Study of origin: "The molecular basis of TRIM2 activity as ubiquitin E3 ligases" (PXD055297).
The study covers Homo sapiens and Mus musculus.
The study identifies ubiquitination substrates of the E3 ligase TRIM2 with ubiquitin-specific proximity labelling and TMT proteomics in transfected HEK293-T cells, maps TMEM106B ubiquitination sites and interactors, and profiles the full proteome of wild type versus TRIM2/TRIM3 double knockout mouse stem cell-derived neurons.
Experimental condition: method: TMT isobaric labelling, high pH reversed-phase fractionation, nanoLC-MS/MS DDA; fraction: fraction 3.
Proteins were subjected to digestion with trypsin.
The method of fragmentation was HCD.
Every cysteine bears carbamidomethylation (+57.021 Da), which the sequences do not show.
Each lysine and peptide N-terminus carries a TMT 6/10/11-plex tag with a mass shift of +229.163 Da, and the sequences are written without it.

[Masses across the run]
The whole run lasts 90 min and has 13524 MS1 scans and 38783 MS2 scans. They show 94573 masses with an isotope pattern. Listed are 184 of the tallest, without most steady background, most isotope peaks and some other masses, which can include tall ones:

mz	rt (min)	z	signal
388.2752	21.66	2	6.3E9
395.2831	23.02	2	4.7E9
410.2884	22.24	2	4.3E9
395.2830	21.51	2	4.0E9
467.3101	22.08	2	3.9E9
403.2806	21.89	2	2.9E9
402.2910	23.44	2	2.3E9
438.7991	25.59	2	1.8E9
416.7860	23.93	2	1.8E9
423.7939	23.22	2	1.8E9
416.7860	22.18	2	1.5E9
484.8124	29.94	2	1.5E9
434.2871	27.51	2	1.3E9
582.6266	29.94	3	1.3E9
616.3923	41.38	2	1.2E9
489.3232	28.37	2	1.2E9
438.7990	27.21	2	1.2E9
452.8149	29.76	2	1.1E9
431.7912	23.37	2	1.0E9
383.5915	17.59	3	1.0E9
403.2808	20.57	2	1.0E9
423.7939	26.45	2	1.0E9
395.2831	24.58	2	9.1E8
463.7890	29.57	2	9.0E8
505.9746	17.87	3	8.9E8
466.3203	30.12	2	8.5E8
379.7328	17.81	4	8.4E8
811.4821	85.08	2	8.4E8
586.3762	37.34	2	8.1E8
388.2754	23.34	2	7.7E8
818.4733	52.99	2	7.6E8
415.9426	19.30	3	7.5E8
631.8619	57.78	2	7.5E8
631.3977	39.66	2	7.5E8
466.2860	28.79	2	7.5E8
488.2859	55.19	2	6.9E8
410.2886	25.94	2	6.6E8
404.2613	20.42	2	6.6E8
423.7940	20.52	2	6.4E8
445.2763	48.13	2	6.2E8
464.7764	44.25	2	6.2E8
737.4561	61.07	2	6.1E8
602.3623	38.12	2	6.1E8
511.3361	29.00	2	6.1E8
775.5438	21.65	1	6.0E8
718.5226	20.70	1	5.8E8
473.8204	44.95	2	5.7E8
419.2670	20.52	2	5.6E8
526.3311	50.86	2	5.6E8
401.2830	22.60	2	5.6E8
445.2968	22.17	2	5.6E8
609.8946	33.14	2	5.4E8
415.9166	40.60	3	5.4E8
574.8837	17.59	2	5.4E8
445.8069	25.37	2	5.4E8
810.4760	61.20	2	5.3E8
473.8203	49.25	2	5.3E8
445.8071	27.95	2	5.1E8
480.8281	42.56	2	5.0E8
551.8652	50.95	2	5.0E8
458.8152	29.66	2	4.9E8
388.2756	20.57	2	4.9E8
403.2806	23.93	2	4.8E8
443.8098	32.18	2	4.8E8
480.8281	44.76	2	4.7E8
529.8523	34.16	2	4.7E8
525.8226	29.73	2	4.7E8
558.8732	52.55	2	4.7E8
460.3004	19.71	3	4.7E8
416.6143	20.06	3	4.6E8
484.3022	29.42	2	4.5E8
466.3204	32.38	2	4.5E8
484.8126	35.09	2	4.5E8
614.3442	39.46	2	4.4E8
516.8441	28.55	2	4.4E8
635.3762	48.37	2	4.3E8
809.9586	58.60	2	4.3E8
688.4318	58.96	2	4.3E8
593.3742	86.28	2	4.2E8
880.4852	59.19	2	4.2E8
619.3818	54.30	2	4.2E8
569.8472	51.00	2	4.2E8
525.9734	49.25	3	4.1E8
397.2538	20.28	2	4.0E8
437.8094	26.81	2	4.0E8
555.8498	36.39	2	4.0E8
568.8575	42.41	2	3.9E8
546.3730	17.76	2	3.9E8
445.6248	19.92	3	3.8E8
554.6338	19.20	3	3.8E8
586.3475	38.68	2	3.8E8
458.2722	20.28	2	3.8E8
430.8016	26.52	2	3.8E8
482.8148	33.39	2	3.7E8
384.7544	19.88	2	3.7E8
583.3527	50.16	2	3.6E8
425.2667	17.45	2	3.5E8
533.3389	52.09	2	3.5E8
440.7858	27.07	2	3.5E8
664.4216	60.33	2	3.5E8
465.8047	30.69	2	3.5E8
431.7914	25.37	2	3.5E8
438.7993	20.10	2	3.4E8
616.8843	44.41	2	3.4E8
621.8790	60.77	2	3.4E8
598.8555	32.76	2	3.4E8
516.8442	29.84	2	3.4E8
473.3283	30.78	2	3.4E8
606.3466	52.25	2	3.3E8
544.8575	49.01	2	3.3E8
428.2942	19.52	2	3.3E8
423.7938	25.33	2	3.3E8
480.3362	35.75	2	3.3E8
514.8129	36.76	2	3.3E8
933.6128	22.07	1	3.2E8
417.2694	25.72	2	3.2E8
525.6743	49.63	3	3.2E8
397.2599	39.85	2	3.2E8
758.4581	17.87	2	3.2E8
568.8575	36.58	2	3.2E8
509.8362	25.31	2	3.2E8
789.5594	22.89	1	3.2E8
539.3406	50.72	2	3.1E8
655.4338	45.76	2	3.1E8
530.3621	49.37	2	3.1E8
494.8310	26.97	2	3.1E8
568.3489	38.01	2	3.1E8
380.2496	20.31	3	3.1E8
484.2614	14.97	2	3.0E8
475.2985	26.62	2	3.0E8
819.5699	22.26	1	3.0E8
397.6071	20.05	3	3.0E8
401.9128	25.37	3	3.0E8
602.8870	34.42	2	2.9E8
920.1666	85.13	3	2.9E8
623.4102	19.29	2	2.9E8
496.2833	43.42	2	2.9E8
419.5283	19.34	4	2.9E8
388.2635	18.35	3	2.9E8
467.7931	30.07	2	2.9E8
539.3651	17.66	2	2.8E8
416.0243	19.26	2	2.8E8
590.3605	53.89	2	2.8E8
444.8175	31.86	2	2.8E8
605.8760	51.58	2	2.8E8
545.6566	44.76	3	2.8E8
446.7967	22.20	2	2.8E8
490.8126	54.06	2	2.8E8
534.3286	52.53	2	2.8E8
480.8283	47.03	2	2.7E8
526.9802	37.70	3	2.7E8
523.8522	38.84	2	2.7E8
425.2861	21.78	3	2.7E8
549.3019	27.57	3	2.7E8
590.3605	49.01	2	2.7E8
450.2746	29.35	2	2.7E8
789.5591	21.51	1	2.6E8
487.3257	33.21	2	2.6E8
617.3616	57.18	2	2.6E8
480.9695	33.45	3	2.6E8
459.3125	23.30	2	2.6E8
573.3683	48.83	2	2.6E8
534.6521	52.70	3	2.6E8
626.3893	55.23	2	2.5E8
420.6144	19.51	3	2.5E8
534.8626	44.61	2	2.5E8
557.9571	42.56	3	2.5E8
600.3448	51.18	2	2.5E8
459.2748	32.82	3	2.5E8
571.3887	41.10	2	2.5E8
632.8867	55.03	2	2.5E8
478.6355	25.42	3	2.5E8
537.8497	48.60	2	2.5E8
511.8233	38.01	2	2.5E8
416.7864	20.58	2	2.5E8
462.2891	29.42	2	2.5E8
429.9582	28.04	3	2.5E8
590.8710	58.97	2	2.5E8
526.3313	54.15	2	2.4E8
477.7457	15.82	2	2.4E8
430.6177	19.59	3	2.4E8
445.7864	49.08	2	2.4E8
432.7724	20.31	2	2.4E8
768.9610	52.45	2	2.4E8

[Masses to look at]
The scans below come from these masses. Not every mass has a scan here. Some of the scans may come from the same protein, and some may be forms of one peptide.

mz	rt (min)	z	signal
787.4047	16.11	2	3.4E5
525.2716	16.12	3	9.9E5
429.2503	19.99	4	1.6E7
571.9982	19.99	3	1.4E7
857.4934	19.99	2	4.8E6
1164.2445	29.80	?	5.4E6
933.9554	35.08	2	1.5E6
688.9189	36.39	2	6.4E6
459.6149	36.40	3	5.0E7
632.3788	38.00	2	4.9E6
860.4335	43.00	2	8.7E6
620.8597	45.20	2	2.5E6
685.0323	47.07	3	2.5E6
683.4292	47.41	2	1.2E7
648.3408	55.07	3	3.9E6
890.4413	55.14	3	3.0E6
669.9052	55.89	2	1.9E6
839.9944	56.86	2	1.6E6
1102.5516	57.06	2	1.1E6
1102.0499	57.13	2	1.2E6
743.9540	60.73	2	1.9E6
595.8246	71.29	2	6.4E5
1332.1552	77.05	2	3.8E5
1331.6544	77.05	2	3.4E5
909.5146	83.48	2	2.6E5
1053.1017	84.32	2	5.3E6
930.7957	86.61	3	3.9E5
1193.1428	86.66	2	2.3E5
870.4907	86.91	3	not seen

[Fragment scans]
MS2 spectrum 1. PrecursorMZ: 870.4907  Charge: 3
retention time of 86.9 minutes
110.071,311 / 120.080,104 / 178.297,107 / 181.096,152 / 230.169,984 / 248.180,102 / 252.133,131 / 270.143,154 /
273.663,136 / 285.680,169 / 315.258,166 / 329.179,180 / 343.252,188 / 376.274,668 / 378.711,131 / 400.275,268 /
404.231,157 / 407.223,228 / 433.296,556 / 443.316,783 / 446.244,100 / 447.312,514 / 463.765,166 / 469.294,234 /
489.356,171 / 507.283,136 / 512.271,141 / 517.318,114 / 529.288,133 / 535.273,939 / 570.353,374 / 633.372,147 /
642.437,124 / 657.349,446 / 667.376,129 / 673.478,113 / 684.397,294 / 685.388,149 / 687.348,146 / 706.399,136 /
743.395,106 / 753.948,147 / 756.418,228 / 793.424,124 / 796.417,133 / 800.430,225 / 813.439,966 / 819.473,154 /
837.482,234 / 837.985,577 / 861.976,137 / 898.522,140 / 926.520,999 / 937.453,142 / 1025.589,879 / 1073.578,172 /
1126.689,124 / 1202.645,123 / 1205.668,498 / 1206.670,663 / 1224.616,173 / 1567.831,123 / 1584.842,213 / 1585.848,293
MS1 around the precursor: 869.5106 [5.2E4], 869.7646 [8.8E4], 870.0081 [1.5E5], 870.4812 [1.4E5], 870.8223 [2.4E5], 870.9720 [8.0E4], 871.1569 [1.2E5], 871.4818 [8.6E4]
Best candidate: GQNQVGIVPTALEFLENHGK
Assignment confidence: high, 99%
From: Neuralized-like protein 4 (Neurl4, Q5NCX5)
Ion assignments:
* 376.274 = y(1)
* 433.296 = y(2)
* 570.353 = y(3)
* 285.680 = y(3)^2+
* 684.397 = y(4)
* 407.223 = y(5)^2+
* 463.765 = y(6)^2+
* 1584.842 = y(12)
* 529.288 = b(3)
* 657.349 = b(4)
* 756.418 = b(5)
* 813.439 = b(6)
* 926.520 = b(7)
* 1025.589 = b(8)
* 667.376 = y(4)-NH3
* 1567.831 = y(12)-NH3
* 796.417 = b(6)-NH3
* 1205.668 = b(10)-H2O
* 1206.670 = b(10)-NH3
* 898.522 = a(7)
* 252.133 = PTA-H2O internal
* 270.143 = PTA internal
* 512.271 = PTALE internal
* 110.071 = H immonium
* 120.080 = F immonium
* 230.169 = cleaved tag
* 1585.848 = y(12) 13C

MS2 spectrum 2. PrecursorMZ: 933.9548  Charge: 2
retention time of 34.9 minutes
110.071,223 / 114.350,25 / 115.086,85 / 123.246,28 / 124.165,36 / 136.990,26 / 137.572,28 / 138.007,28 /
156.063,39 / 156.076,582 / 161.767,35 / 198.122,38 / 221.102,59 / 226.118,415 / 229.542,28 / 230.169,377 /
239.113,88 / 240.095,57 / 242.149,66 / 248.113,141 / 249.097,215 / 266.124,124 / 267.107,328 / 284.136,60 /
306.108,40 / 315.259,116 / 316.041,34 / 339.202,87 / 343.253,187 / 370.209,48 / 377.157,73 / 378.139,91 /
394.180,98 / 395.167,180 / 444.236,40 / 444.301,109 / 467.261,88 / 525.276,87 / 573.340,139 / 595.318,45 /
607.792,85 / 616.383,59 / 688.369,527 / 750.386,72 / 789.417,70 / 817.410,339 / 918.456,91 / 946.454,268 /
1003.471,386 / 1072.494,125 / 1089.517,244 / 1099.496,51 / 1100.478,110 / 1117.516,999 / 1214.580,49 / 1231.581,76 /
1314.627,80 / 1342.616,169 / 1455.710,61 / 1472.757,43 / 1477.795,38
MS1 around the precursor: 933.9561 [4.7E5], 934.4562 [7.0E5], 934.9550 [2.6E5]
Best candidate: LTEDEEGNPQLQQH
Assignment confidence: high, 99%
From: Pyruvate dehydrogenase protein X component, mitochondrial (Pdhx, Q8BKZ9)
Ion assignments:
* 156.076 = y(1)
* 284.136 = y(2)
* 525.276 = y(4)
* 750.386 = y(6)
* 343.253 = b(1)
* 444.301 = b(2)
* 573.340 = b(3)
* 688.369 = b(4)
* 817.410 = b(5)
* 946.454 = b(6)
* 1003.471 = b(7)
* 1117.516 = b(8)
* 1342.616 = b(10)
* 1455.710 = b(11)
* 266.124 = y(2)-H2O
* 267.107 = y(2)-NH3
* 394.180 = y(3)-H2O
* 395.167 = y(3)-NH3
* 1099.496 = b(8)-H2O
* 315.259 = a(1)
* 789.417 = a(5)
* 918.456 = a(6)
* 1089.517 = a(8)
* 1314.627 = a(10)
* 198.122 = PQ-CO internal
* 226.118 = PQ internal
* 242.149 = QL internal
* 339.202 = PQL internal
* 370.209 = QLQ internal
* 467.261 = PQLQ internal
* 595.318 = PQLQQ internal
* 110.071 = H immonium
* 230.169 = cleaved tag

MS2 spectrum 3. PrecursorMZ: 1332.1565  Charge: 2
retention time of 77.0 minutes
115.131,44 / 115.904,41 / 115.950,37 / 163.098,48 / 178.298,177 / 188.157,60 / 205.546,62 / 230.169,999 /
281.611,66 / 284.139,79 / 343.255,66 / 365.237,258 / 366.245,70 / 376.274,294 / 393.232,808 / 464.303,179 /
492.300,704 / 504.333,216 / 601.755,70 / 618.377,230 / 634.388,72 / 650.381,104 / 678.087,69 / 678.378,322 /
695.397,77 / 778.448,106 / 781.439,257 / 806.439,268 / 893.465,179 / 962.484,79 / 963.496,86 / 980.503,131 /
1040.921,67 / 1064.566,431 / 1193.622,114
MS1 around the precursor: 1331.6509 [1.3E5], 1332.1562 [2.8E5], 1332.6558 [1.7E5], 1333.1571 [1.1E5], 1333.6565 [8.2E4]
Best candidate: YVWQSSPYNDEPWYNQK isolated at M+1
Assignment confidence: high, 99%
From: Phospholipid-transporting ATPase 11C (Atp11c, Q9QZW0)
Ion assignments:
* 376.274 = y(1)
* 504.333 = y(2)
* 618.377 = y(3)
* 781.439 = y(4)
* 1064.566 = y(6)
* 1193.622 = y(7)
* 393.232 = b(1)
* 492.300 = b(2)
* 678.378 = b(3)
* 806.439 = b(4)
* 893.465 = b(5)
* 980.503 = b(6)
* 962.484 = b(6)-H2O
* 365.237 = a(1)
* 464.303 = a(2)
* 650.381 = a(3)
* 778.448 = a(4)
* 284.139 = PW internal
* 230.169 = cleaved tag

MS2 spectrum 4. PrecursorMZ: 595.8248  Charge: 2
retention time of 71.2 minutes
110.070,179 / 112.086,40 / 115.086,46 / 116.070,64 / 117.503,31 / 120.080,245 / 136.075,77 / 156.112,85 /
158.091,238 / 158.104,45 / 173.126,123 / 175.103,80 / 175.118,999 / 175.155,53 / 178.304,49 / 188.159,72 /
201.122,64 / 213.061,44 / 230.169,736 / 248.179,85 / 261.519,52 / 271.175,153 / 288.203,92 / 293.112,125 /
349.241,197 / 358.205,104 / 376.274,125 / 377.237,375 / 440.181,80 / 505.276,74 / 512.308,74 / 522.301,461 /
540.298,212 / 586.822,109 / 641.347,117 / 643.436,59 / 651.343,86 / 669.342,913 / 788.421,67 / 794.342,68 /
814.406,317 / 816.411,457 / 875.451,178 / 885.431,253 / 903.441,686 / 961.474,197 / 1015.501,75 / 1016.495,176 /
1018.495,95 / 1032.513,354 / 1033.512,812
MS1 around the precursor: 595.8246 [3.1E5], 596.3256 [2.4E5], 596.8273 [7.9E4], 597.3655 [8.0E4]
Best candidate: FYEFSIR
Assignment confidence: high, 99%
From: CYFIP-related Rac1 interactor A (Cyria, Q8BHZ0)
Ion assignments:
* 175.118 = y(1)
* 288.203 = y(2)
* 522.301 = y(4)
* 651.343 = y(5)
* 814.406 = y(6)
* 377.237 = b(1)
* 540.298 = b(2)
* 669.342 = b(3)
* 816.411 = b(4)
* 903.441 = b(5)
* 158.091 = y(1)-NH3
* 271.175 = y(2)-NH3
* 358.205 = y(3)-NH3
* 505.276 = y(4)-NH3
* 885.431 = b(5)-H2O
* 349.241 = a(1)
* 512.308 = a(2)
* 641.347 = a(3)
* 875.451 = a(5)
* 586.822 = parent-H2O^2+
* 173.126 = SI-CO internal
* 201.122 = SI internal
* 293.112 = YE internal
* 440.181 = YEF internal
* 112.086 = R-NH3 immonium
* 120.080 = F immonium
* 136.075 = Y immonium
* 230.169 = cleaved tag

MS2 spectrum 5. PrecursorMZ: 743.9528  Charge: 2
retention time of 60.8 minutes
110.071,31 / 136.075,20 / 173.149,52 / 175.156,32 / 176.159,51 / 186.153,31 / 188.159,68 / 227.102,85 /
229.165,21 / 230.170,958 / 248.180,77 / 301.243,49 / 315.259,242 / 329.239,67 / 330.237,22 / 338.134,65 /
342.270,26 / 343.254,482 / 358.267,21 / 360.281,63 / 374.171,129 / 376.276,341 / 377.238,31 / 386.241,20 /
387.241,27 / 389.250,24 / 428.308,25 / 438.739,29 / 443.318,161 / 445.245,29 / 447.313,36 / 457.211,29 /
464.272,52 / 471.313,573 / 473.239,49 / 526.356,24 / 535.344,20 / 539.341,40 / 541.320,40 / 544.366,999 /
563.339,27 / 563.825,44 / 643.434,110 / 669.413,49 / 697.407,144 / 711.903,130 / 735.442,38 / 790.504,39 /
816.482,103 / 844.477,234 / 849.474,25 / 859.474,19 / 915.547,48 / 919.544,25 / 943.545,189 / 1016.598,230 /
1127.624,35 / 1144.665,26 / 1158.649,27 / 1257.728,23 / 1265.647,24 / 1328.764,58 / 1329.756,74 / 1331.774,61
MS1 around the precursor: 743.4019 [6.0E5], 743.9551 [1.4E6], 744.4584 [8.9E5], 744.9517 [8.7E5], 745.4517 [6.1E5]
Best candidate: LQPEFVPAK
Assignment confidence: high, 99%
From: Tetratricopeptide repeat protein 17 (Ttc17, E9PVB5)
Ion assignments:
* 376.276 = y(1)
* 447.313 = y(2)
* 544.366 = y(3)
* 643.434 = y(4)
* 790.504 = y(5)
* 919.544 = y(6)
* 1016.598 = y(7)
* 1144.665 = y(8)
* 343.254 = b(1)
* 471.313 = b(2)
* 697.407 = b(4)
* 844.477 = b(5)
* 943.545 = b(6)
* 358.267 = y(1)-H2O
* 526.356 = y(3)-H2O
* 387.241 = y(5)-NH3^2+
* 1127.624 = y(8)-NH3
* 563.825 = y(8)-H2O^2+
* 315.259 = a(1)
* 443.318 = a(2)
* 669.413 = a(4)
* 816.482 = a(5)
* 915.547 = a(6)
* 735.442 = parent-NH3^2+
* 227.102 = PE internal
* 374.171 = PEF internal
* 473.239 = PEFV internal
* 230.170 = cleaved tag

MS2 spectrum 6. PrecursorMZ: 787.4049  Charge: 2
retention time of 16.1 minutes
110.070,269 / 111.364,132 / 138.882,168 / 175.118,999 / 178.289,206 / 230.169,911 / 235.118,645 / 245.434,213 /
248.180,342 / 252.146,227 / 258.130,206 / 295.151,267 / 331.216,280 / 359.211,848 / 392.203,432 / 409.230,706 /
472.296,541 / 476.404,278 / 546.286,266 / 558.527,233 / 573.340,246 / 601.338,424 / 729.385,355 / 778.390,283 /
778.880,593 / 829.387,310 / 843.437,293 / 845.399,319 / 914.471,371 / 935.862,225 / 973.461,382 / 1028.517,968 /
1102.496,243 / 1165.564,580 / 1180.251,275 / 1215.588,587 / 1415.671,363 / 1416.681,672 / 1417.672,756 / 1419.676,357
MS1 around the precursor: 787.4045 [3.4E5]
Best candidate: ELEQNANHPHR
Assignment confidence: high, 99%
From: BAG family molecular chaperone regulator 5 (Bag5, Q8CI32)
Ion assignments:
* 175.118 = y(1)
* 409.230 = y(3)
* 546.286 = y(4)
* 845.399 = y(7)
* 973.461 = y(8)
* 1102.496 = y(9)
* 1215.588 = y(10)
* 359.211 = b(1)
* 472.296 = b(2)
* 601.338 = b(3)
* 729.385 = b(4)
* 843.437 = b(5)
* 914.471 = b(6)
* 1028.517 = b(7)
* 1165.564 = b(8)
* 295.151 = y(2)-NH3
* 392.203 = y(3)-NH3
* 331.216 = a(1)
* 573.340 = a(3)
* 778.390 = parent-H2O^2+
* 778.880 = parent-NH3^2+
* 235.118 = HP internal
* 110.070 = H immonium
* 230.169 = cleaved tag

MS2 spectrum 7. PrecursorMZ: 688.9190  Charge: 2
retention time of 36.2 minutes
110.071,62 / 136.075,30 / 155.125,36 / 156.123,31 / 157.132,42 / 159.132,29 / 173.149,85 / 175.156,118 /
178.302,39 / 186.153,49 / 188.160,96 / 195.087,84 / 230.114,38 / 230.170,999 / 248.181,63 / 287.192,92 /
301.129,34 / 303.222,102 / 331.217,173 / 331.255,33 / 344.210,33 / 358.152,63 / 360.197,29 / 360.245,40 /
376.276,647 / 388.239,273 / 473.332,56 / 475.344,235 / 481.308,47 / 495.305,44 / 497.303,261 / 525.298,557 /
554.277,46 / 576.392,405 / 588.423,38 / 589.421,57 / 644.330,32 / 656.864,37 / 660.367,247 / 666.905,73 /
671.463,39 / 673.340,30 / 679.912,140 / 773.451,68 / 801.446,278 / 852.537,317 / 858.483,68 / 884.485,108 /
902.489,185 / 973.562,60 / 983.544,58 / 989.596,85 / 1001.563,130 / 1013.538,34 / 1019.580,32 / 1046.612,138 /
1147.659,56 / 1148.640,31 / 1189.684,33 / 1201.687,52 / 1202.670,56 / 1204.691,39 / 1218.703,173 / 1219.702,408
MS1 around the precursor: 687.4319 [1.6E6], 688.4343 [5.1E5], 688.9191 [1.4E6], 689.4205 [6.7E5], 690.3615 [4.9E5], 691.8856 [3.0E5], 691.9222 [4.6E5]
Best candidate: TGHYLTVK
Assignment confidence: high, 99%
From: ATP-dependent RNA helicase DHX15 (Dhx15, O35286)
Ion assignments:
* 376.276 = y(1)
* 475.344 = y(2)
* 576.392 = y(3)
* 852.537 = y(5)
* 989.596 = y(6)
* 495.305 = y(6)^2+
* 1046.612 = y(7)
* 331.217 = b(1)
* 388.239 = b(2)
* 525.298 = b(3)
* 801.446 = b(5)
* 902.489 = b(6)
* 1001.563 = b(7)
* 671.463 = y(4)-H2O
* 884.485 = b(6)-H2O
* 983.544 = b(7)-H2O
* 303.222 = a(1)
* 360.245 = a(2)
* 497.303 = a(3)
* 773.451 = a(5)
* 973.562 = a(7)
* 679.912 = parent-H2O^2+
* 195.087 = GH internal
* 301.129 = HY internal
* 358.152 = GHY internal
* 110.071 = H immonium
* 136.075 = Y immonium
* 230.170 = cleaved tag

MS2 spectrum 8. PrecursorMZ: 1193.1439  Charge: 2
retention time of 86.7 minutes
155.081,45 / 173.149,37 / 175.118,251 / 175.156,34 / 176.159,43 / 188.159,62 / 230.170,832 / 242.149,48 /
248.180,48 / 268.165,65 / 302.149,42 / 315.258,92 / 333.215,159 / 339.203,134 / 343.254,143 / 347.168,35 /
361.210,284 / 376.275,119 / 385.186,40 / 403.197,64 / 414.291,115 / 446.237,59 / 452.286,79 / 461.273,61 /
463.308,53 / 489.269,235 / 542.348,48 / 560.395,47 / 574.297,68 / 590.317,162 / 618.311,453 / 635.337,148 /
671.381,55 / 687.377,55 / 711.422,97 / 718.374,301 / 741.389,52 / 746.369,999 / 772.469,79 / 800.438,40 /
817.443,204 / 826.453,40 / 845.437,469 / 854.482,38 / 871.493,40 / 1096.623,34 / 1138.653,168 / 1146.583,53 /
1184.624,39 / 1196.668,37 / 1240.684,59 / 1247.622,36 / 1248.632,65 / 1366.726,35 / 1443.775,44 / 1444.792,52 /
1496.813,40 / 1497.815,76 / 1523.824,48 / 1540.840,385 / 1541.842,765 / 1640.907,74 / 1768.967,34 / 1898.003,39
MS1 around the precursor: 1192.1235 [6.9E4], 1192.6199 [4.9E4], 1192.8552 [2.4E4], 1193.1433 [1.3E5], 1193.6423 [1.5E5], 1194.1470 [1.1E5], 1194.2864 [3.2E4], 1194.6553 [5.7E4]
Best candidate: MQEQVPGFTPGLAILQVGDR
Assignment confidence: high, 99%
From: C-1-tetrahydrofolate synthase, cytoplasmic (Mthfd1, Q922D8)
Ion assignments:
* 175.118 = y(1)
* 347.168 = y(3)
* 446.237 = y(4)
* 574.297 = y(5)
* 687.377 = y(6)
* 871.493 = y(8)
* 1138.653 = y(11)
* 1443.775 = y(14)
* 1540.840 = y(15)
* 361.210 = b(1)
* 489.269 = b(2)
* 618.311 = b(3)
* 746.369 = b(4)
* 845.437 = b(5)
* 1146.583 = b(8)
* 1247.622 = b(9)
* 854.482 = y(8)-NH3
* 1523.824 = y(15)-NH3
* 333.215 = a(1)
* 461.273 = a(2)
* 590.317 = a(3)
* 718.374 = a(4)
* 817.443 = a(5)
* 1184.624 = parent-NH3^2+
* 155.081 = PG internal
* 242.149 = LQ internal
* 268.165 = PGL internal
* 302.149 = PGF internal
* 339.203 = PGLA internal
* 403.197 = PGFT internal
* 452.286 = PGLAI internal
* 230.170 = cleaved tag

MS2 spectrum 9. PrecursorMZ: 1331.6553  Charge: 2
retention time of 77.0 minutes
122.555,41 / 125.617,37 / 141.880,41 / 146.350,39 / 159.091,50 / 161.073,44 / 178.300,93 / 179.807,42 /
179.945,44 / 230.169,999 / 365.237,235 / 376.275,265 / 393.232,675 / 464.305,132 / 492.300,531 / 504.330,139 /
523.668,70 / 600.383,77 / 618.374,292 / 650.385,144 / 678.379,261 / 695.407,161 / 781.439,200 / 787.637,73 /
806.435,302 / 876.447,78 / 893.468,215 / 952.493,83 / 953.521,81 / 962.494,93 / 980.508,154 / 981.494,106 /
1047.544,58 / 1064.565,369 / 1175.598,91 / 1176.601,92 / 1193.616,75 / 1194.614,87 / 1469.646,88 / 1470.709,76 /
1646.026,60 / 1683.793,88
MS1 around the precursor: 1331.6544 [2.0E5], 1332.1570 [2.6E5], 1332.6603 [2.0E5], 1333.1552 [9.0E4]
Best candidate: YVWQSSPYNDEPWYNQK
Assignment confidence: high, 99%
From: Phospholipid-transporting ATPase 11C (Atp11c, Q9QZW0)
Ion assignments:
* 376.275 = y(1)
* 504.330 = y(2)
* 618.374 = y(3)
* 781.439 = y(4)
* 1064.565 = y(6)
* 1193.616 = y(7)
* 393.232 = b(1)
* 492.300 = b(2)
* 678.379 = b(3)
* 806.435 = b(4)
* 893.468 = b(5)
* 980.508 = b(6)
* 1047.544 = y(6)-NH3
* 1175.598 = y(7)-H2O
* 876.447 = b(5)-NH3
* 962.494 = b(6)-H2O
* 365.237 = a(1)
* 464.305 = a(2)
* 650.385 = a(3)
* 159.091 = W immonium
* 230.169 = cleaved tag
* 1176.601 = y(7)-H2O 13C
* 1194.614 = y(7) 13C

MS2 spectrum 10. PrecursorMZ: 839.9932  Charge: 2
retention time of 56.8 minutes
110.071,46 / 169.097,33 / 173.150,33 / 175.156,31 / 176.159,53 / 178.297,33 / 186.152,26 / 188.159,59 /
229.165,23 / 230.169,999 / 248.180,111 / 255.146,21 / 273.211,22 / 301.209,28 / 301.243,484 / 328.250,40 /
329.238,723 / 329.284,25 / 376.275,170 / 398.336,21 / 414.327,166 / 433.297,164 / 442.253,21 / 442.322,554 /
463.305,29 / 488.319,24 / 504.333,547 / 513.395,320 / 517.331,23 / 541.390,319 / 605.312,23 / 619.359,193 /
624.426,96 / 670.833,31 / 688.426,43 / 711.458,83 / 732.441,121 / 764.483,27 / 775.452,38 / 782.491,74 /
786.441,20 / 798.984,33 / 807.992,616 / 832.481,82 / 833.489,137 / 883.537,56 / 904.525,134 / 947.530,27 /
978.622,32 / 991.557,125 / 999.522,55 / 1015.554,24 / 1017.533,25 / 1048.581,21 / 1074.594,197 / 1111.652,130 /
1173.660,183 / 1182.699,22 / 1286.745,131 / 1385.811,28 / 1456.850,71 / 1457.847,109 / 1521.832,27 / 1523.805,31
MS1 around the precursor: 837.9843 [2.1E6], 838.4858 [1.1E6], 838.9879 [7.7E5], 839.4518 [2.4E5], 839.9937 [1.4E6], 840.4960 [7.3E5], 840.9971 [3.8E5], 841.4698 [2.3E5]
Best candidate: VIVM(ox)SATLDAGK
Assignment confidence: high, 99%
From: ATP-dependent RNA helicase DHX15 (Dhx15, O35286)
Ion assignments:
* 376.275 = y(1)
* 433.297 = y(2)
* 504.333 = y(3)
* 619.359 = y(4)
* 732.441 = y(5)
* 833.489 = y(6)
* 904.525 = y(7)
* 991.557 = y(8)
* 329.238 = b(1)
* 442.322 = b(2)
* 541.390 = b(3)
* 688.426 = b(4)
* 775.452 = b(5)
* 947.530 = b(7)
* 1074.594 = y(9)-CH4SO
* 1173.660 = y(10)-CH4SO
* 1286.745 = y(11)-CH4SO
* 624.426 = b(4)-CH4SO
* 711.458 = b(5)-CH4SO
* 782.491 = b(6)-CH4SO
* 883.537 = b(7)-CH4SO
* 1111.652 = b(9)-CH4SO
* 301.243 = a(1)
* 414.327 = a(2)
* 513.395 = a(3)
* 807.992 = parent-CH4SO^2+
* 230.169 = cleaved tag

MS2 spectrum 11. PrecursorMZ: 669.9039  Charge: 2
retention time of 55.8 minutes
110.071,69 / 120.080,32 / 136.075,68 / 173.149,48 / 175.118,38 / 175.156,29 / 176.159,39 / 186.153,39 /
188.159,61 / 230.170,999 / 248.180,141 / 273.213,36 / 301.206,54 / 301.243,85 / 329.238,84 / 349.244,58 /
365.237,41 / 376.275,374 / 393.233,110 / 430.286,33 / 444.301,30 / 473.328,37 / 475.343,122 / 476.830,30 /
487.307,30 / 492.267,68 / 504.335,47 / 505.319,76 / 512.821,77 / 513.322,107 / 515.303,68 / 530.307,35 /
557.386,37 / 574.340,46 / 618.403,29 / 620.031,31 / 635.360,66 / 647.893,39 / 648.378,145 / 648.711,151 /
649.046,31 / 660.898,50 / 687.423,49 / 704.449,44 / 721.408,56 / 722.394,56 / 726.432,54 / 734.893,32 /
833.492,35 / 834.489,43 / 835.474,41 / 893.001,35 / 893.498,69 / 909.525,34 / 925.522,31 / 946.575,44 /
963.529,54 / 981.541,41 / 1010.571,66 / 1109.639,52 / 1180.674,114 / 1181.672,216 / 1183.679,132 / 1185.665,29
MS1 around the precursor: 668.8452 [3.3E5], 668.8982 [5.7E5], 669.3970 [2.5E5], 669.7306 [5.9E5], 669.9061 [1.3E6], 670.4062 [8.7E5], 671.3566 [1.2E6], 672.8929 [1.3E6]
Best candidate: AVDFTTVK
Assignment confidence: low, 45%
Close rivals: YSQLLEK - very low, 5%
More than one sequence is compatible with the scan.
From: Transcriptional protein SWT1 (Swt1, Q9DBQ9), if the peptide is right
Ion assignments (first sequence):
* 376.275 = y(1)
* 475.343 = y(2)
* 301.206 = b(1)
* 515.303 = b(3)
* 963.529 = b(7)
* 273.213 = a(1)
* 487.307 = a(3)
* 660.898 = parent-H2O^2+
* 120.080 = F immonium
* 230.170 = cleaved tag

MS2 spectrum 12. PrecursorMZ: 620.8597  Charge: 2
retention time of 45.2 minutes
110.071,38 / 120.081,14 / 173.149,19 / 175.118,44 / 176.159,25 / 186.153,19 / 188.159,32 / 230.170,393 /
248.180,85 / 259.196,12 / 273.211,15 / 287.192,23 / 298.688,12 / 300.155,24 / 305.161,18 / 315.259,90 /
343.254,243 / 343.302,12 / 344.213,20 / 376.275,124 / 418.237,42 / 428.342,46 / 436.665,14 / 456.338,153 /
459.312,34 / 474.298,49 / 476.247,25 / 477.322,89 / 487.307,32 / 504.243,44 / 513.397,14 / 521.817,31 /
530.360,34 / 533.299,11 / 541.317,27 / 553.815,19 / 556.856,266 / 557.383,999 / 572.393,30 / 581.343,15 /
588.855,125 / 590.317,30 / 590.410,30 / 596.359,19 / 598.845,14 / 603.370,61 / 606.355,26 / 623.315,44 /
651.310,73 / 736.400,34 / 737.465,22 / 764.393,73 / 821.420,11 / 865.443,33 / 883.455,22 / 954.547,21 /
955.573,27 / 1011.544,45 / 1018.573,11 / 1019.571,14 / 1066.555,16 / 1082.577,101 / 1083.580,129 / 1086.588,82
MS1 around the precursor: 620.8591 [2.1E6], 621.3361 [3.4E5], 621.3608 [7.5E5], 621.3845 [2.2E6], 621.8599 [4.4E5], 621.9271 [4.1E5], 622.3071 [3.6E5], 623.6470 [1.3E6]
Best candidate: GGCFITK
Assignment confidence: high, 99%
From: pre-rRNA 2'-O-ribose RNA methyltransferase FTSJ3 (Ftsj3, Q9DBE9)
Ion assignments:
* 376.275 = y(1)
* 477.322 = y(2)
* 590.410 = y(3)
* 287.192 = b(1)
* 344.213 = b(2)
* 504.243 = b(3)
* 651.310 = b(4)
* 764.393 = b(5)
* 865.443 = b(6)
* 459.312 = y(2)-H2O
* 572.393 = y(3)-H2O
* 259.196 = a(1)
* 476.247 = a(3)
* 623.315 = a(4)
* 736.400 = a(5)
* 120.081 = F immonium
* 230.170 = cleaved tag

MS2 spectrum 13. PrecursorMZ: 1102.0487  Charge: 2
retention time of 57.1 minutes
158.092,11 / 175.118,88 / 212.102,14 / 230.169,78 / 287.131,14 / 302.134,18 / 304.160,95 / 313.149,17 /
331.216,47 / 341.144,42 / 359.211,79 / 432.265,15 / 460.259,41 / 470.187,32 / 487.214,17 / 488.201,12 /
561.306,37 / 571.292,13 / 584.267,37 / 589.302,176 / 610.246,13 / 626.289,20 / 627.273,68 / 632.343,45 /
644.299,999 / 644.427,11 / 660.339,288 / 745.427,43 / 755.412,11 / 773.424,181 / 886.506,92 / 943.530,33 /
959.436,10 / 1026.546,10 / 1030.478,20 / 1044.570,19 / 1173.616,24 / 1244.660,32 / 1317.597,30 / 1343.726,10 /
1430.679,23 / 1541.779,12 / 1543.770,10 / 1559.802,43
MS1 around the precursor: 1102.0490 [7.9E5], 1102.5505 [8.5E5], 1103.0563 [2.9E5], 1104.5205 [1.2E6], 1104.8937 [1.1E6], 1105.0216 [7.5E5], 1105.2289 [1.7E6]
Best candidate: ETEAILGTEAVTDPGGEER
Assignment confidence: high, 99%
From: pre-rRNA 2'-O-ribose RNA methyltransferase FTSJ3 (Ftsj3, Q9DBE9)
Ion assignments:
* 175.118 = y(1)
* 304.160 = y(2)
* 644.299 = y(6)
* 959.436 = y(9)
* 1030.478 = y(10)
* 1317.597 = y(13)
* 1430.679 = y(14)
* 1543.770 = y(15)
* 359.211 = b(1)
* 460.259 = b(2)
* 589.302 = b(3)
* 660.339 = b(4)
* 773.424 = b(5)
* 886.506 = b(6)
* 943.530 = b(7)
* 1044.570 = b(8)
* 1173.616 = b(9)
* 1244.660 = b(10)
* 1343.726 = b(11)
* 1559.802 = b(13)
* 158.092 = y(1)-NH3
* 287.131 = y(2)-NH3
* 626.289 = y(6)-H2O
* 627.273 = y(6)-NH3
* 571.292 = b(3)-H2O
* 755.412 = b(5)-H2O
* 1541.779 = b(13)-H2O
* 331.216 = a(1)
* 432.265 = a(2)
* 561.306 = a(3)
* 632.343 = a(4)
* 745.427 = a(5)
* 212.102 = PGG internal
* 302.134 = TEA internal
* 341.144 = PGGE internal
* 470.187 = PGGEE internal
* 230.169 = cleaved tag

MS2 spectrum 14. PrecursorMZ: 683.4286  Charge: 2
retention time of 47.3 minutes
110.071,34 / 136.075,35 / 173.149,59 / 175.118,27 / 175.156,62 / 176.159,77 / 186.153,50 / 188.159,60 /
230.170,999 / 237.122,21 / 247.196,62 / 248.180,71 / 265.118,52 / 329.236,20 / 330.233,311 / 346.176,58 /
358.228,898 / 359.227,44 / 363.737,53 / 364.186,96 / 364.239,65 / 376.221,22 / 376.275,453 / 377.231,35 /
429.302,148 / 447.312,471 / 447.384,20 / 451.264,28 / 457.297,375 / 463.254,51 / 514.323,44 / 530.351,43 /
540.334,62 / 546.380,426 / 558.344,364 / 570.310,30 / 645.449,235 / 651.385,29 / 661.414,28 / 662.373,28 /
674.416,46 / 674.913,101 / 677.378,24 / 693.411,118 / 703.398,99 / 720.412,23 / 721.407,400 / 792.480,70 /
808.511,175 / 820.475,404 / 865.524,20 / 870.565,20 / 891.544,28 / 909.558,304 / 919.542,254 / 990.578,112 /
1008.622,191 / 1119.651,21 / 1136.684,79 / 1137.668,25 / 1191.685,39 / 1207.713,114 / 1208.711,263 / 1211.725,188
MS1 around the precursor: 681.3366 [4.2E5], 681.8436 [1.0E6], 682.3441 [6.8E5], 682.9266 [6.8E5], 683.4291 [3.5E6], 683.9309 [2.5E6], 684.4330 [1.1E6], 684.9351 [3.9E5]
Best candidate: QVTYVVAK
Assignment confidence: high, 99%
From: pre-rRNA 2'-O-ribose RNA methyltransferase FTSJ3 (Ftsj3, Q9DBE9)
Ion assignments:
* 376.275 = y(1)
* 447.312 = y(2)
* 546.380 = y(3)
* 645.449 = y(4)
* 808.511 = y(5)
* 909.558 = y(6)
* 1008.622 = y(7)
* 358.228 = b(1)
* 457.297 = b(2)
* 558.344 = b(3)
* 721.407 = b(4)
* 820.475 = b(5)
* 919.542 = b(6)
* 990.578 = b(7)
* 891.544 = y(6)-H2O
* 540.334 = b(3)-H2O
* 703.398 = b(4)-H2O
* 330.233 = a(1)
* 429.302 = a(2)
* 530.351 = a(3)
* 693.411 = a(4)
* 792.480 = a(5)
* 674.416 = parent-H2O^2+
* 674.913 = parent-NH3^2+
* 237.122 = TY-CO internal
* 265.118 = TY internal
* 346.176 = VTY-H2O internal
* 364.186 = VTY internal
* 463.254 = VTYV internal
* 136.075 = Y immonium
* 230.170 = cleaved tag

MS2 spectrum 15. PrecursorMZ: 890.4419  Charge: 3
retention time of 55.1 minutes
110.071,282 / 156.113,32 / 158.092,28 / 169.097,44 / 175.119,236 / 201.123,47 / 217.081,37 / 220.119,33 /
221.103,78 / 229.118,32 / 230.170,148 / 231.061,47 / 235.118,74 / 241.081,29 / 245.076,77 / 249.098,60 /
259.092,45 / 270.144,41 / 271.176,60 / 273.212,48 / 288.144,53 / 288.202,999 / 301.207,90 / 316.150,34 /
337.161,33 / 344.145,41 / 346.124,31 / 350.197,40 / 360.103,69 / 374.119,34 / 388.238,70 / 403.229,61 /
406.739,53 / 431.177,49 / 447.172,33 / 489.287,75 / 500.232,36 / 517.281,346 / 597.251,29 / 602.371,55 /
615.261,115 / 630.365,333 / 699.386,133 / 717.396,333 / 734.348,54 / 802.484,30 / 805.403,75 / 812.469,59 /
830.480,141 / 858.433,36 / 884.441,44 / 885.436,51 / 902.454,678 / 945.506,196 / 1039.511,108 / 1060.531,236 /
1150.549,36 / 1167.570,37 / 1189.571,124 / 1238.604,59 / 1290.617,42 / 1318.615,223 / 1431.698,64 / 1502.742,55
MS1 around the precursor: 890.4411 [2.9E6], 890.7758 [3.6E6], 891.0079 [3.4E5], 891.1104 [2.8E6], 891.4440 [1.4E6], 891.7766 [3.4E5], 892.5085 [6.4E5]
Best candidate: ASEISIDDEELAQHPATTEDIR
Assignment confidence: high, 99%
From: pre-rRNA 2'-O-ribose RNA methyltransferase FTSJ3 (Ftsj3, Q9DBE9)
Ion assignments:
* 175.119 = y(1)
* 288.202 = y(2)
* 403.229 = y(3)
* 805.403 = y(7)
* 902.454 = y(8)
* 1039.511 = y(9)
* 1167.570 = y(10)
* 1238.604 = y(11)
* 301.207 = b(1)
* 388.238 = b(2)
* 517.281 = b(3)
* 630.365 = b(4)
* 717.396 = b(5)
* 830.480 = b(6)
* 945.506 = b(7)
* 1060.531 = b(8)
* 1189.571 = b(9)
* 1318.615 = b(10)
* 1431.698 = b(11)
* 1502.742 = b(12)
* 158.092 = y(1)-NH3
* 271.176 = y(2)-NH3
* 885.436 = y(8)-NH3
* 1150.549 = y(10)-NH3
* 699.386 = b(5)-H2O
* 812.469 = b(6)-H2O
* 273.212 = a(1)
* 489.287 = a(3)
* 602.371 = a(4)
* 802.484 = a(6)
* 1290.617 = a(10)
* 169.097 = PA internal
* 201.123 = IS internal
* 217.081 = SE internal
* 229.118 = ID internal
* 231.061 = DD internal
* 235.118 = HP internal
* 241.081 = EE-H2O internal
* 245.076 = DE internal
* 259.092 = EE internal
* 270.144 = PAT internal
* 316.150 = SID internal
* 337.161 = AQH internal
* 344.145 = IDD internal
* 346.124 = TED internal
* 360.103 = DDE internal
* 374.119 = DEE internal
* 431.177 = SIDD internal
* 447.172 = TTED internal
* 500.232 = PATTE internal
* 615.261 = PATTED internal
* 110.071 = H immonium
* 230.170 = cleaved tag

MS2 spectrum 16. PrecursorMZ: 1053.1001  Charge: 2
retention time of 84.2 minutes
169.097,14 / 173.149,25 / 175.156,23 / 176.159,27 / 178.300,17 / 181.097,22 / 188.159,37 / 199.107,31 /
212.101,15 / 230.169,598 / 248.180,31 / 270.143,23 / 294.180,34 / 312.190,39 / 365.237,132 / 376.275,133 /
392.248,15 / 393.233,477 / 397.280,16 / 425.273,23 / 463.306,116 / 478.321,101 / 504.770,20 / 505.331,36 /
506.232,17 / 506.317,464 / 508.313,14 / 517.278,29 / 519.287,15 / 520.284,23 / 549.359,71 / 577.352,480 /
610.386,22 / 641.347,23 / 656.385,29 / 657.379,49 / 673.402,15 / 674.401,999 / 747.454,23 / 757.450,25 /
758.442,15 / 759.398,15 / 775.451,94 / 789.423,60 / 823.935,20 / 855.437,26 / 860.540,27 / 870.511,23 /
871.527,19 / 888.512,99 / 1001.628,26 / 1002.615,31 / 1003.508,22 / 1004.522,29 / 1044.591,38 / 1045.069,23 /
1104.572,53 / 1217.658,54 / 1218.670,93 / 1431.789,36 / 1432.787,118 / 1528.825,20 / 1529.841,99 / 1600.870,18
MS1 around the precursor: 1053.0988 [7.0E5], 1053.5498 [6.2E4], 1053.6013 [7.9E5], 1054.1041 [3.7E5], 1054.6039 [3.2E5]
Best candidate: YLAPTILTDVDPNSK
Assignment confidence: high, 99%
From: Aldehyde dehydrogenase family 3 member A2 (Aldh3a2, P47740)
Ion assignments:
* 376.275 = y(1)
* 463.306 = y(2)
* 789.423 = y(5)
* 1003.508 = y(7)
* 1104.572 = y(8)
* 1217.658 = y(9)
* 393.233 = b(1)
* 506.317 = b(2)
* 577.352 = b(3)
* 674.401 = b(4)
* 775.451 = b(5)
* 1001.628 = b(7)
* 1431.789 = b(11)
* 1528.825 = b(12)
* 657.379 = y(4)-NH3
* 656.385 = b(4)-H2O
* 757.450 = b(5)-H2O
* 365.237 = a(1)
* 478.321 = a(2)
* 549.359 = a(3)
* 747.454 = a(5)
* 1044.591 = parent-NH3^2+
* 169.097 = AP internal
* 181.097 = PT-H2O internal
* 199.107 = PT internal
* 212.101 = PN internal
* 270.143 = APT internal
* 294.180 = PTI-H2O internal
* 312.190 = PTI internal
* 425.273 = PTIL internal
* 641.347 = PTILTD internal
* 230.169 = cleaved tag

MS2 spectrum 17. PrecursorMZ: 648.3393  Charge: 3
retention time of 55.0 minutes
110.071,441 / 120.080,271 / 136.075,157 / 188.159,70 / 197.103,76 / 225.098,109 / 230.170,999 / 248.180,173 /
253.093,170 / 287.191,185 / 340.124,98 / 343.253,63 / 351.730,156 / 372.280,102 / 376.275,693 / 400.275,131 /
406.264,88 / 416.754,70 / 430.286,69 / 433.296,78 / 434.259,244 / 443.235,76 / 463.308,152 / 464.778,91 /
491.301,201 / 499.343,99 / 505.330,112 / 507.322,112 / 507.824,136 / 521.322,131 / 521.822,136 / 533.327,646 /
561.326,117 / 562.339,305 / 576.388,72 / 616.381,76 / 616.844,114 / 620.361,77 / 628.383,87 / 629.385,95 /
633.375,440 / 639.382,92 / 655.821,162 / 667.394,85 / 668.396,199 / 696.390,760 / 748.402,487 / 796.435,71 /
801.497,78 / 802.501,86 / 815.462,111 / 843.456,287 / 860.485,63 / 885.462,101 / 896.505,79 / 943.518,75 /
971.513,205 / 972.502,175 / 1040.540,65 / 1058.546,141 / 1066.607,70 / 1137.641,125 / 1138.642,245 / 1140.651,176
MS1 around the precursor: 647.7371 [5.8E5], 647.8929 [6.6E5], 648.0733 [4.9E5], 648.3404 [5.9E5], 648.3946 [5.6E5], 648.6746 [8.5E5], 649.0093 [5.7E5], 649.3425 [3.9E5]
Best candidate: GFVYFQSHDAADK
Assignment confidence: high, 99%
From: Heterogeneous nuclear ribonucleoprotein A0 (Hnrnpa0, Q9CX86)
Ion assignments:
* 376.275 = y(1)
* 491.301 = y(2)
* 562.339 = y(3)
* 633.375 = y(4)
* 748.402 = y(5)
* 885.462 = y(6)
* 443.235 = y(6)^2+
* 287.191 = b(1)
* 434.259 = b(2)
* 533.327 = b(3)
* 696.390 = b(4)
* 843.456 = b(5)
* 971.513 = b(6)
* 1058.546 = b(7)
* 655.821 = b(9)^2+
* 1040.540 = b(7)-H2O
* 406.264 = a(2)
* 505.330 = a(3)
* 668.396 = a(4)
* 815.462 = a(5)
* 943.518 = a(6)
* 197.103 = SH-CO internal
* 225.098 = SH internal
* 253.093 = HD internal
* 340.124 = SHD internal
* 110.071 = H immonium
* 120.080 = F immonium
* 136.075 = Y immonium
* 230.170 = cleaved tag

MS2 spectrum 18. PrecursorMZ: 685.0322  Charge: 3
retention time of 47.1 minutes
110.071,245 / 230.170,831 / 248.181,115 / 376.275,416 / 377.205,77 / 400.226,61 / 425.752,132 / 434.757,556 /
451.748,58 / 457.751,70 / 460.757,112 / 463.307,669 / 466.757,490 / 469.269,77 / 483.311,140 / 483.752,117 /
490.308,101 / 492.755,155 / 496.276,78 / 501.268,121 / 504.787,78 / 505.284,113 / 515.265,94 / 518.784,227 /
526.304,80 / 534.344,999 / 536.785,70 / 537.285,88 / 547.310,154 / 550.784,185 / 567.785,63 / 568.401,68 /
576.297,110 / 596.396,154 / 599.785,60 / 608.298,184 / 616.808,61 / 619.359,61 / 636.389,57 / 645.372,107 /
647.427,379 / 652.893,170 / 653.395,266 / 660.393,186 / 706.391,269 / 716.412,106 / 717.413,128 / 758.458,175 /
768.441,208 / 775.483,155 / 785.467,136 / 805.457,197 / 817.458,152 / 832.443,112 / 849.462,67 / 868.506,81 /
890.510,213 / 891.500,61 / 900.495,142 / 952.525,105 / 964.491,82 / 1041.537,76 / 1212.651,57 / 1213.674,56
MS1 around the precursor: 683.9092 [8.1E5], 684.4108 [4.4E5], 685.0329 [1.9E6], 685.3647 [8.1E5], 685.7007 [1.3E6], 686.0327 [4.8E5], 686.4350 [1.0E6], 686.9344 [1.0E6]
Best candidate: TLSNATM(ox)HFVSENK
Assignment confidence: high, 99%
From: CYFIP-related Rac1 interactor A (Cyria, Q8BHZ0)
Ion assignments:
* 376.275 = y(1)
* 619.359 = y(3)
* 706.391 = y(4)
* 805.457 = y(5)
* 952.525 = y(6)
* 645.372 = b(4)
* 716.412 = b(5)
* 817.458 = b(6)
* 964.491 = b(7)
* 536.785 = y(7)-NH3^2+
* 900.495 = b(7)-CH4SO
* 110.071 = H immonium
* 230.170 = cleaved tag
* 537.285 = y(7)-NH3^2+ 13C

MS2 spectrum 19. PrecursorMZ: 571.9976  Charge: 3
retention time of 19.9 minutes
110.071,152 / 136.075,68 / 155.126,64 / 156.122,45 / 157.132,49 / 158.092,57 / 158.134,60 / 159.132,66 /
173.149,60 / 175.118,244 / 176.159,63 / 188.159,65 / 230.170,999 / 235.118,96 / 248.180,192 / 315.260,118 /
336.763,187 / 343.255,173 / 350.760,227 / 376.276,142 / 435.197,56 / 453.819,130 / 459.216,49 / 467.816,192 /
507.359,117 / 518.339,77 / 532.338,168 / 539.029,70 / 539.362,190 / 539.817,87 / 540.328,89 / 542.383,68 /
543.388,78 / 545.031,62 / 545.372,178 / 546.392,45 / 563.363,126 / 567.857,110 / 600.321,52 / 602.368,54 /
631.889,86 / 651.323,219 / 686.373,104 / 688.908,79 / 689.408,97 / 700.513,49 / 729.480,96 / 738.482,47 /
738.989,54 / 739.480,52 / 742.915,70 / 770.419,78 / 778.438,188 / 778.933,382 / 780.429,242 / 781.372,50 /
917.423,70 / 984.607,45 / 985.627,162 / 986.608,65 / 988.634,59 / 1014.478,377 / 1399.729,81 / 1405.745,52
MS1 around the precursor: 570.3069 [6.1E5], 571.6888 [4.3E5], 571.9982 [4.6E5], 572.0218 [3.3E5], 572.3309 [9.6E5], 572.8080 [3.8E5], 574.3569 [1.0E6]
Best candidate: LKPHEAQNYR
Assignment confidence: high, 99%
From: Transmembrane protein 163 (Tmem163, Q8C996)
Ion assignments:
* 175.118 = y(1)
* 651.323 = y(5)
* 917.423 = y(7)
* 459.216 = y(7)^2+
* 1014.478 = y(8)
* 686.373 = y(9)^2+
* 343.255 = b(1)
* 700.513 = b(2)
* 350.760 = b(2)^2+
* 467.816 = b(4)^2+
* 532.338 = b(5)^2+
* 567.857 = b(6)^2+
* 631.889 = b(7)^2+
* 688.908 = b(8)^2+
* 158.092 = y(1)-NH3
* 435.197 = y(3)-NH3
* 315.260 = a(1)
* 110.071 = H immonium
* 136.075 = Y immonium
* 230.170 = cleaved tag
* 689.408 = b(8)^2+ 13C

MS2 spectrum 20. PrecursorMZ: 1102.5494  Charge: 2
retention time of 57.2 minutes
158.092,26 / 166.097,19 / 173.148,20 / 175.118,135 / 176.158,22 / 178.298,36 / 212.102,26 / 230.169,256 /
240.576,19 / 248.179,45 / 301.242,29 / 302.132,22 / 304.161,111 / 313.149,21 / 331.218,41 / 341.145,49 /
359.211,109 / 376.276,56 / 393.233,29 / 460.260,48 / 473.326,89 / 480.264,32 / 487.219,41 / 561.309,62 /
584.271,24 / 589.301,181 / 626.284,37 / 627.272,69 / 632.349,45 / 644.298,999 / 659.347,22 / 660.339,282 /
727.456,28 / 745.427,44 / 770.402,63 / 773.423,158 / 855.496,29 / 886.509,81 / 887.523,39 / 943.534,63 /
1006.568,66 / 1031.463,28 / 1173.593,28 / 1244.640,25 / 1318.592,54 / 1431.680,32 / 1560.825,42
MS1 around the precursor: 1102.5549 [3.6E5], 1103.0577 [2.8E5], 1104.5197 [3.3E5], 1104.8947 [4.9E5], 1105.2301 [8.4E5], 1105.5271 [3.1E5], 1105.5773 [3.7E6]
Best candidate: ETEAILGTEAVTDPGGEER isolated at M+1
Assignment confidence: high, 99%
From: pre-rRNA 2'-O-ribose RNA methyltransferase FTSJ3 (Ftsj3, Q9DBE9)
Ion assignments:
* 175.118 = y(1)
* 304.161 = y(2)
* 644.298 = y(6)
* 359.211 = b(1)
* 460.260 = b(2)
* 589.301 = b(3)
* 660.339 = b(4)
* 773.423 = b(5)
* 886.509 = b(6)
* 943.534 = b(7)
* 158.092 = y(1)-NH3
* 626.284 = y(6)-H2O
* 627.272 = y(6)-NH3
* 331.218 = a(1)
* 561.309 = a(3)
* 745.427 = a(5)
* 212.102 = PGG internal
* 302.132 = TEA internal
* 341.145 = PGGE internal
* 230.169 = cleaved tag

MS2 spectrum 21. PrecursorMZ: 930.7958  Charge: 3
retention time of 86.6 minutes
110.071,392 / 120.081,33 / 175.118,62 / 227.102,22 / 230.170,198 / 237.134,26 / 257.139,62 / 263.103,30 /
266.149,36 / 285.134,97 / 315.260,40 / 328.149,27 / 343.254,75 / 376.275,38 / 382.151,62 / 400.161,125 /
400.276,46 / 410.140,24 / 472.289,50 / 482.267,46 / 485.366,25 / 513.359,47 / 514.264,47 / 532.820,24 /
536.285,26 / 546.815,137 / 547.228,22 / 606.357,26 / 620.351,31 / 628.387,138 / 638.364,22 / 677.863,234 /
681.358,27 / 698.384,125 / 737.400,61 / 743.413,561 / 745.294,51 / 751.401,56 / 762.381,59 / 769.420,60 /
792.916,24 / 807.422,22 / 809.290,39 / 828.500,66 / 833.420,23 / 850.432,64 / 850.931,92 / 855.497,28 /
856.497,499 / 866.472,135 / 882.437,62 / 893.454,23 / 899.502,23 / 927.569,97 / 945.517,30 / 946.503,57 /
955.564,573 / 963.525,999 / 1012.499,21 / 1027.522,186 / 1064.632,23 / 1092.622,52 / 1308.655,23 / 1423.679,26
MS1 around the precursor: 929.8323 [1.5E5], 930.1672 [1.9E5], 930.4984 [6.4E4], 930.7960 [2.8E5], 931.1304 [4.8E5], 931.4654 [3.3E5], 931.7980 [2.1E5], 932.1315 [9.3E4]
Best candidate: LGIDDLVHFDFM(ox)DPPAPETLM(ox)R
Assignment confidence: high, 99%
From: ATP-dependent RNA helicase DHX15 (Dhx15, O35286)
Ion assignments:
* 175.118 = y(1)
* 536.285 = y(4)
* 762.381 = y(6)
* 833.420 = y(7)
* 1027.522 = y(9)
* 514.264 = y(9)^2+
* 343.254 = b(1)
* 400.276 = b(2)
* 513.359 = b(3)
* 628.387 = b(4)
* 743.413 = b(5)
* 856.497 = b(6)
* 955.564 = b(7)
* 1092.622 = b(8)
* 546.815 = b(8)^2+
* 620.351 = b(9)^2+
* 677.863 = b(10)^2+
* 751.401 = b(11)^2+
* 882.437 = b(13)^2+
* 472.289 = y(4)-CH4SO
* 698.384 = y(6)-CH4SO
* 769.420 = y(7)-CH4SO
* 866.472 = y(8)-CH4SO
* 963.525 = y(9)-CH4SO
* 482.267 = y(9)-CH4SO^2+
* 315.260 = a(1)
* 485.366 = a(3)
* 828.500 = a(6)
* 927.569 = a(7)
* 1064.632 = a(8)
* 227.102 = PE internal
* 237.134 = VH internal
* 257.139 = HF-CO internal
* 263.103 = FD internal
* 266.149 = PPA internal
* 285.134 = HF internal
* 328.149 = PET internal
* 400.161 = HFD internal
* 410.140 = DFM(ox) internal
* 547.228 = HFDF internal
* 110.071 = H immonium
* 120.081 = F immonium
* 230.170 = cleaved tag

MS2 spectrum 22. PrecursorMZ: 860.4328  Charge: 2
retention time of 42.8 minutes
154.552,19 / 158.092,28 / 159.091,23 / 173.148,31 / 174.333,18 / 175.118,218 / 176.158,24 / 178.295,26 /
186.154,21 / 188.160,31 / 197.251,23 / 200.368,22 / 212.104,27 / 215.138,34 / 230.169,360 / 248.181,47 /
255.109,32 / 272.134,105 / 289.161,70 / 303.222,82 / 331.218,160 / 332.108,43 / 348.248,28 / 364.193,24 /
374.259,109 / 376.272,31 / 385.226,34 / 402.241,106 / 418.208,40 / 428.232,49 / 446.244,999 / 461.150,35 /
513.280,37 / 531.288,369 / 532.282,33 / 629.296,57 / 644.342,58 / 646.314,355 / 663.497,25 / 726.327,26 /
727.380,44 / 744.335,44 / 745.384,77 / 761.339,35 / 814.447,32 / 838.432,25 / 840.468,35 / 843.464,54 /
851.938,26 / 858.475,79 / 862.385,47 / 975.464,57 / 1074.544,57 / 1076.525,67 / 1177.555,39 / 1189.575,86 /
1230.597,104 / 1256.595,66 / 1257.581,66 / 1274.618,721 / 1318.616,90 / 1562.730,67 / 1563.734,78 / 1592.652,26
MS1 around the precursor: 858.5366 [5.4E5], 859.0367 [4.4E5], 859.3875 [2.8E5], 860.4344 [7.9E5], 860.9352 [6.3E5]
Best candidate: TDPTTLTDDEINR
Assignment confidence: high, 99%
From: C-1-tetrahydrofolate synthase, cytoplasmic (Mthfd1, Q922D8)
Ion assignments:
* 175.118 = y(1)
* 289.161 = y(2)
* 402.241 = y(3)
* 531.288 = y(4)
* 646.314 = y(5)
* 761.339 = y(6)
* 862.385 = y(7)
* 975.464 = y(8)
* 1076.525 = y(9)
* 1177.555 = y(10)
* 1274.618 = y(11)
* 331.218 = b(1)
* 446.244 = b(2)
* 644.342 = b(4)
* 745.384 = b(5)
* 858.475 = b(6)
* 1074.544 = b(8)
* 1189.575 = b(9)
* 1318.616 = b(10)
* 158.092 = y(1)-NH3
* 272.134 = y(2)-NH3
* 513.280 = y(4)-H2O
* 1256.595 = y(11)-H2O
* 1257.581 = y(11)-NH3
* 428.232 = b(2)-H2O
* 727.380 = b(5)-H2O
* 840.468 = b(6)-H2O
* 303.222 = a(1)
* 215.138 = TL internal
* 332.108 = TDD internal
* 461.150 = TDDE internal
* 230.169 = cleaved tag

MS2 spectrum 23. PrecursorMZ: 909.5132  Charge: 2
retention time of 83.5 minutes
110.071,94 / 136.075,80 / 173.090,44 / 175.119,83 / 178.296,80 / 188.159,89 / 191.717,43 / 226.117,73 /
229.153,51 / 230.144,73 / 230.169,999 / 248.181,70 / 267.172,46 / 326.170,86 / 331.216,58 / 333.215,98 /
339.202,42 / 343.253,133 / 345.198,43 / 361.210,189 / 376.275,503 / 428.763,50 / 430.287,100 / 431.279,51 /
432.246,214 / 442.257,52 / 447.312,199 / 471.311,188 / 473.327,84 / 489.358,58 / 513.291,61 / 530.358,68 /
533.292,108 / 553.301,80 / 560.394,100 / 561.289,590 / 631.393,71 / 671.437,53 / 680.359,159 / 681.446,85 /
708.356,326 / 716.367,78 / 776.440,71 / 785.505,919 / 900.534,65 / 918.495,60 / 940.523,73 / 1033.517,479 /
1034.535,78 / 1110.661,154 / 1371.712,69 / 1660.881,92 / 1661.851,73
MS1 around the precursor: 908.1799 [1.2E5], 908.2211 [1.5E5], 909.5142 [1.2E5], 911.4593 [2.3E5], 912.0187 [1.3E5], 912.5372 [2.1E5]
Best candidate: MAEFPLDPQLAK
Assignment confidence: high, 99%
From: ATP-dependent RNA helicase DHX15 (Dhx15, O35286)
Ion assignments:
* 376.275 = y(1)
* 447.312 = y(2)
* 560.394 = y(3)
* 785.505 = y(5)
* 900.534 = y(6)
* 1110.661 = y(8)
* 361.210 = b(1)
* 432.246 = b(2)
* 561.289 = b(3)
* 708.356 = b(4)
* 918.495 = b(6)
* 1033.517 = b(7)
* 1371.712 = b(10)
* 430.287 = y(2)-NH3
* 442.257 = y(6)-NH3^2+
* 333.215 = a(1)
* 533.292 = a(3)
* 680.359 = a(4)
* 226.117 = PQ internal
* 326.170 = PLD internal
* 339.202 = PQL internal
* 230.169 = cleaved tag

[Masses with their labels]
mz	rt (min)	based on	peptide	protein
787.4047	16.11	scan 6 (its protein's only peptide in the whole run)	ELEQNANHPHR	Bag5 (rests on one peptide)
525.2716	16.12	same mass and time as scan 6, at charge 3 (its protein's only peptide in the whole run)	ELEQNANHPHR	Bag5 (rests on one peptide)
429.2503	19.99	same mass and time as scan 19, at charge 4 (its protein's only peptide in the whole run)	LKPHEAQNYR	Tmem163 (rests on one peptide)
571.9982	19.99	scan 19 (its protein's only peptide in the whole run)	LKPHEAQNYR	Tmem163 (rests on one peptide)
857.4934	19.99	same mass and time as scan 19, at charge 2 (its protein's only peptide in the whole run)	LKPHEAQNYR	Tmem163 (rests on one peptide)
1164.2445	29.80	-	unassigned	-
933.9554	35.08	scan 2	LTEDEEGNPQLQQH	Pdhx
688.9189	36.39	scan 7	TGHYLTVK	Dhx15
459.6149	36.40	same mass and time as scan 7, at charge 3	TGHYLTVK	Dhx15
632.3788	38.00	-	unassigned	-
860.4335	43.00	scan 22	TDPTTLTDDEINR	Mthfd1
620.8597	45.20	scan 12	GGCFITK	Ftsj3
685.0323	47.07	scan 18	TLSNATM(ox)HFVSENK	Cyria
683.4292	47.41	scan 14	QVTYVVAK	Ftsj3
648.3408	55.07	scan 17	GFVYFQSHDAADK	Hnrnpa0
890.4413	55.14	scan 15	ASEISIDDEELAQHPATTEDIR	Ftsj3
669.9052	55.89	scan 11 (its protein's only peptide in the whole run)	AVDFTTVK (only a guess)	Swt1, if the peptide is right (rests on one peptide)
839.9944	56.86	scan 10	VIVM(ox)SATLDAGK	Dhx15
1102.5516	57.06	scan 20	ETEAILGTEAVTDPGGEER isolated at M+1	Ftsj3
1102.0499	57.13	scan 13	ETEAILGTEAVTDPGGEER	Ftsj3
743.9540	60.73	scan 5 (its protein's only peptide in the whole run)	LQPEFVPAK	Ttc17 (rests on one peptide)
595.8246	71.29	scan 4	FYEFSIR	Cyria
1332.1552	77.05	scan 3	YVWQSSPYNDEPWYNQK isolated at M+1	Atp11c
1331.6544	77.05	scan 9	YVWQSSPYNDEPWYNQK	Atp11c
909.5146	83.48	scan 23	MAEFPLDPQLAK	Dhx15
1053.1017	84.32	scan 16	YLAPTILTDVDPNSK	Aldh3a2
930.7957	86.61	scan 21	LGIDDLVHFDFM(ox)DPPAPETLM(ox)R	Dhx15
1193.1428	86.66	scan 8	MQEQVPGFTPGLAILQVGDR	Mthfd1
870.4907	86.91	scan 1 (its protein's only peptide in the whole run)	GQNQVGIVPTALEFLENHGK	Neurl4 (rests on one peptide)

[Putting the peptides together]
- Scans 4 and 18: 2 peptides of CYFIP-related Rac1 interactor A (Cyria, Q8BHZ0). These scans cover residues 92-98 and 199-212 of its 323 residues.
- Scans 7, 10, 21 and 23: 4 peptides of ATP-dependent RNA helicase DHX15 (Dhx15, O35286). These scans cover residues 288-299, 517-538, 562-573 and 707-714 of its 795 residues.
- Scans 8 and 22: 2 peptides of C-1-tetrahydrofolate synthase, cytoplasmic (Mthfd1, Q922D8). These scans cover residues 27-46 and 505-517 of its 935 residues.
- Scans 12, 13, 14, 15 and 20: 4 peptides of pre-rRNA 2'-O-ribose RNA methyltransferase FTSJ3 (Ftsj3, Q9DBE9). These scans cover residues 151-157, 270-291, 586-604 and 788-795 of its 838 residues.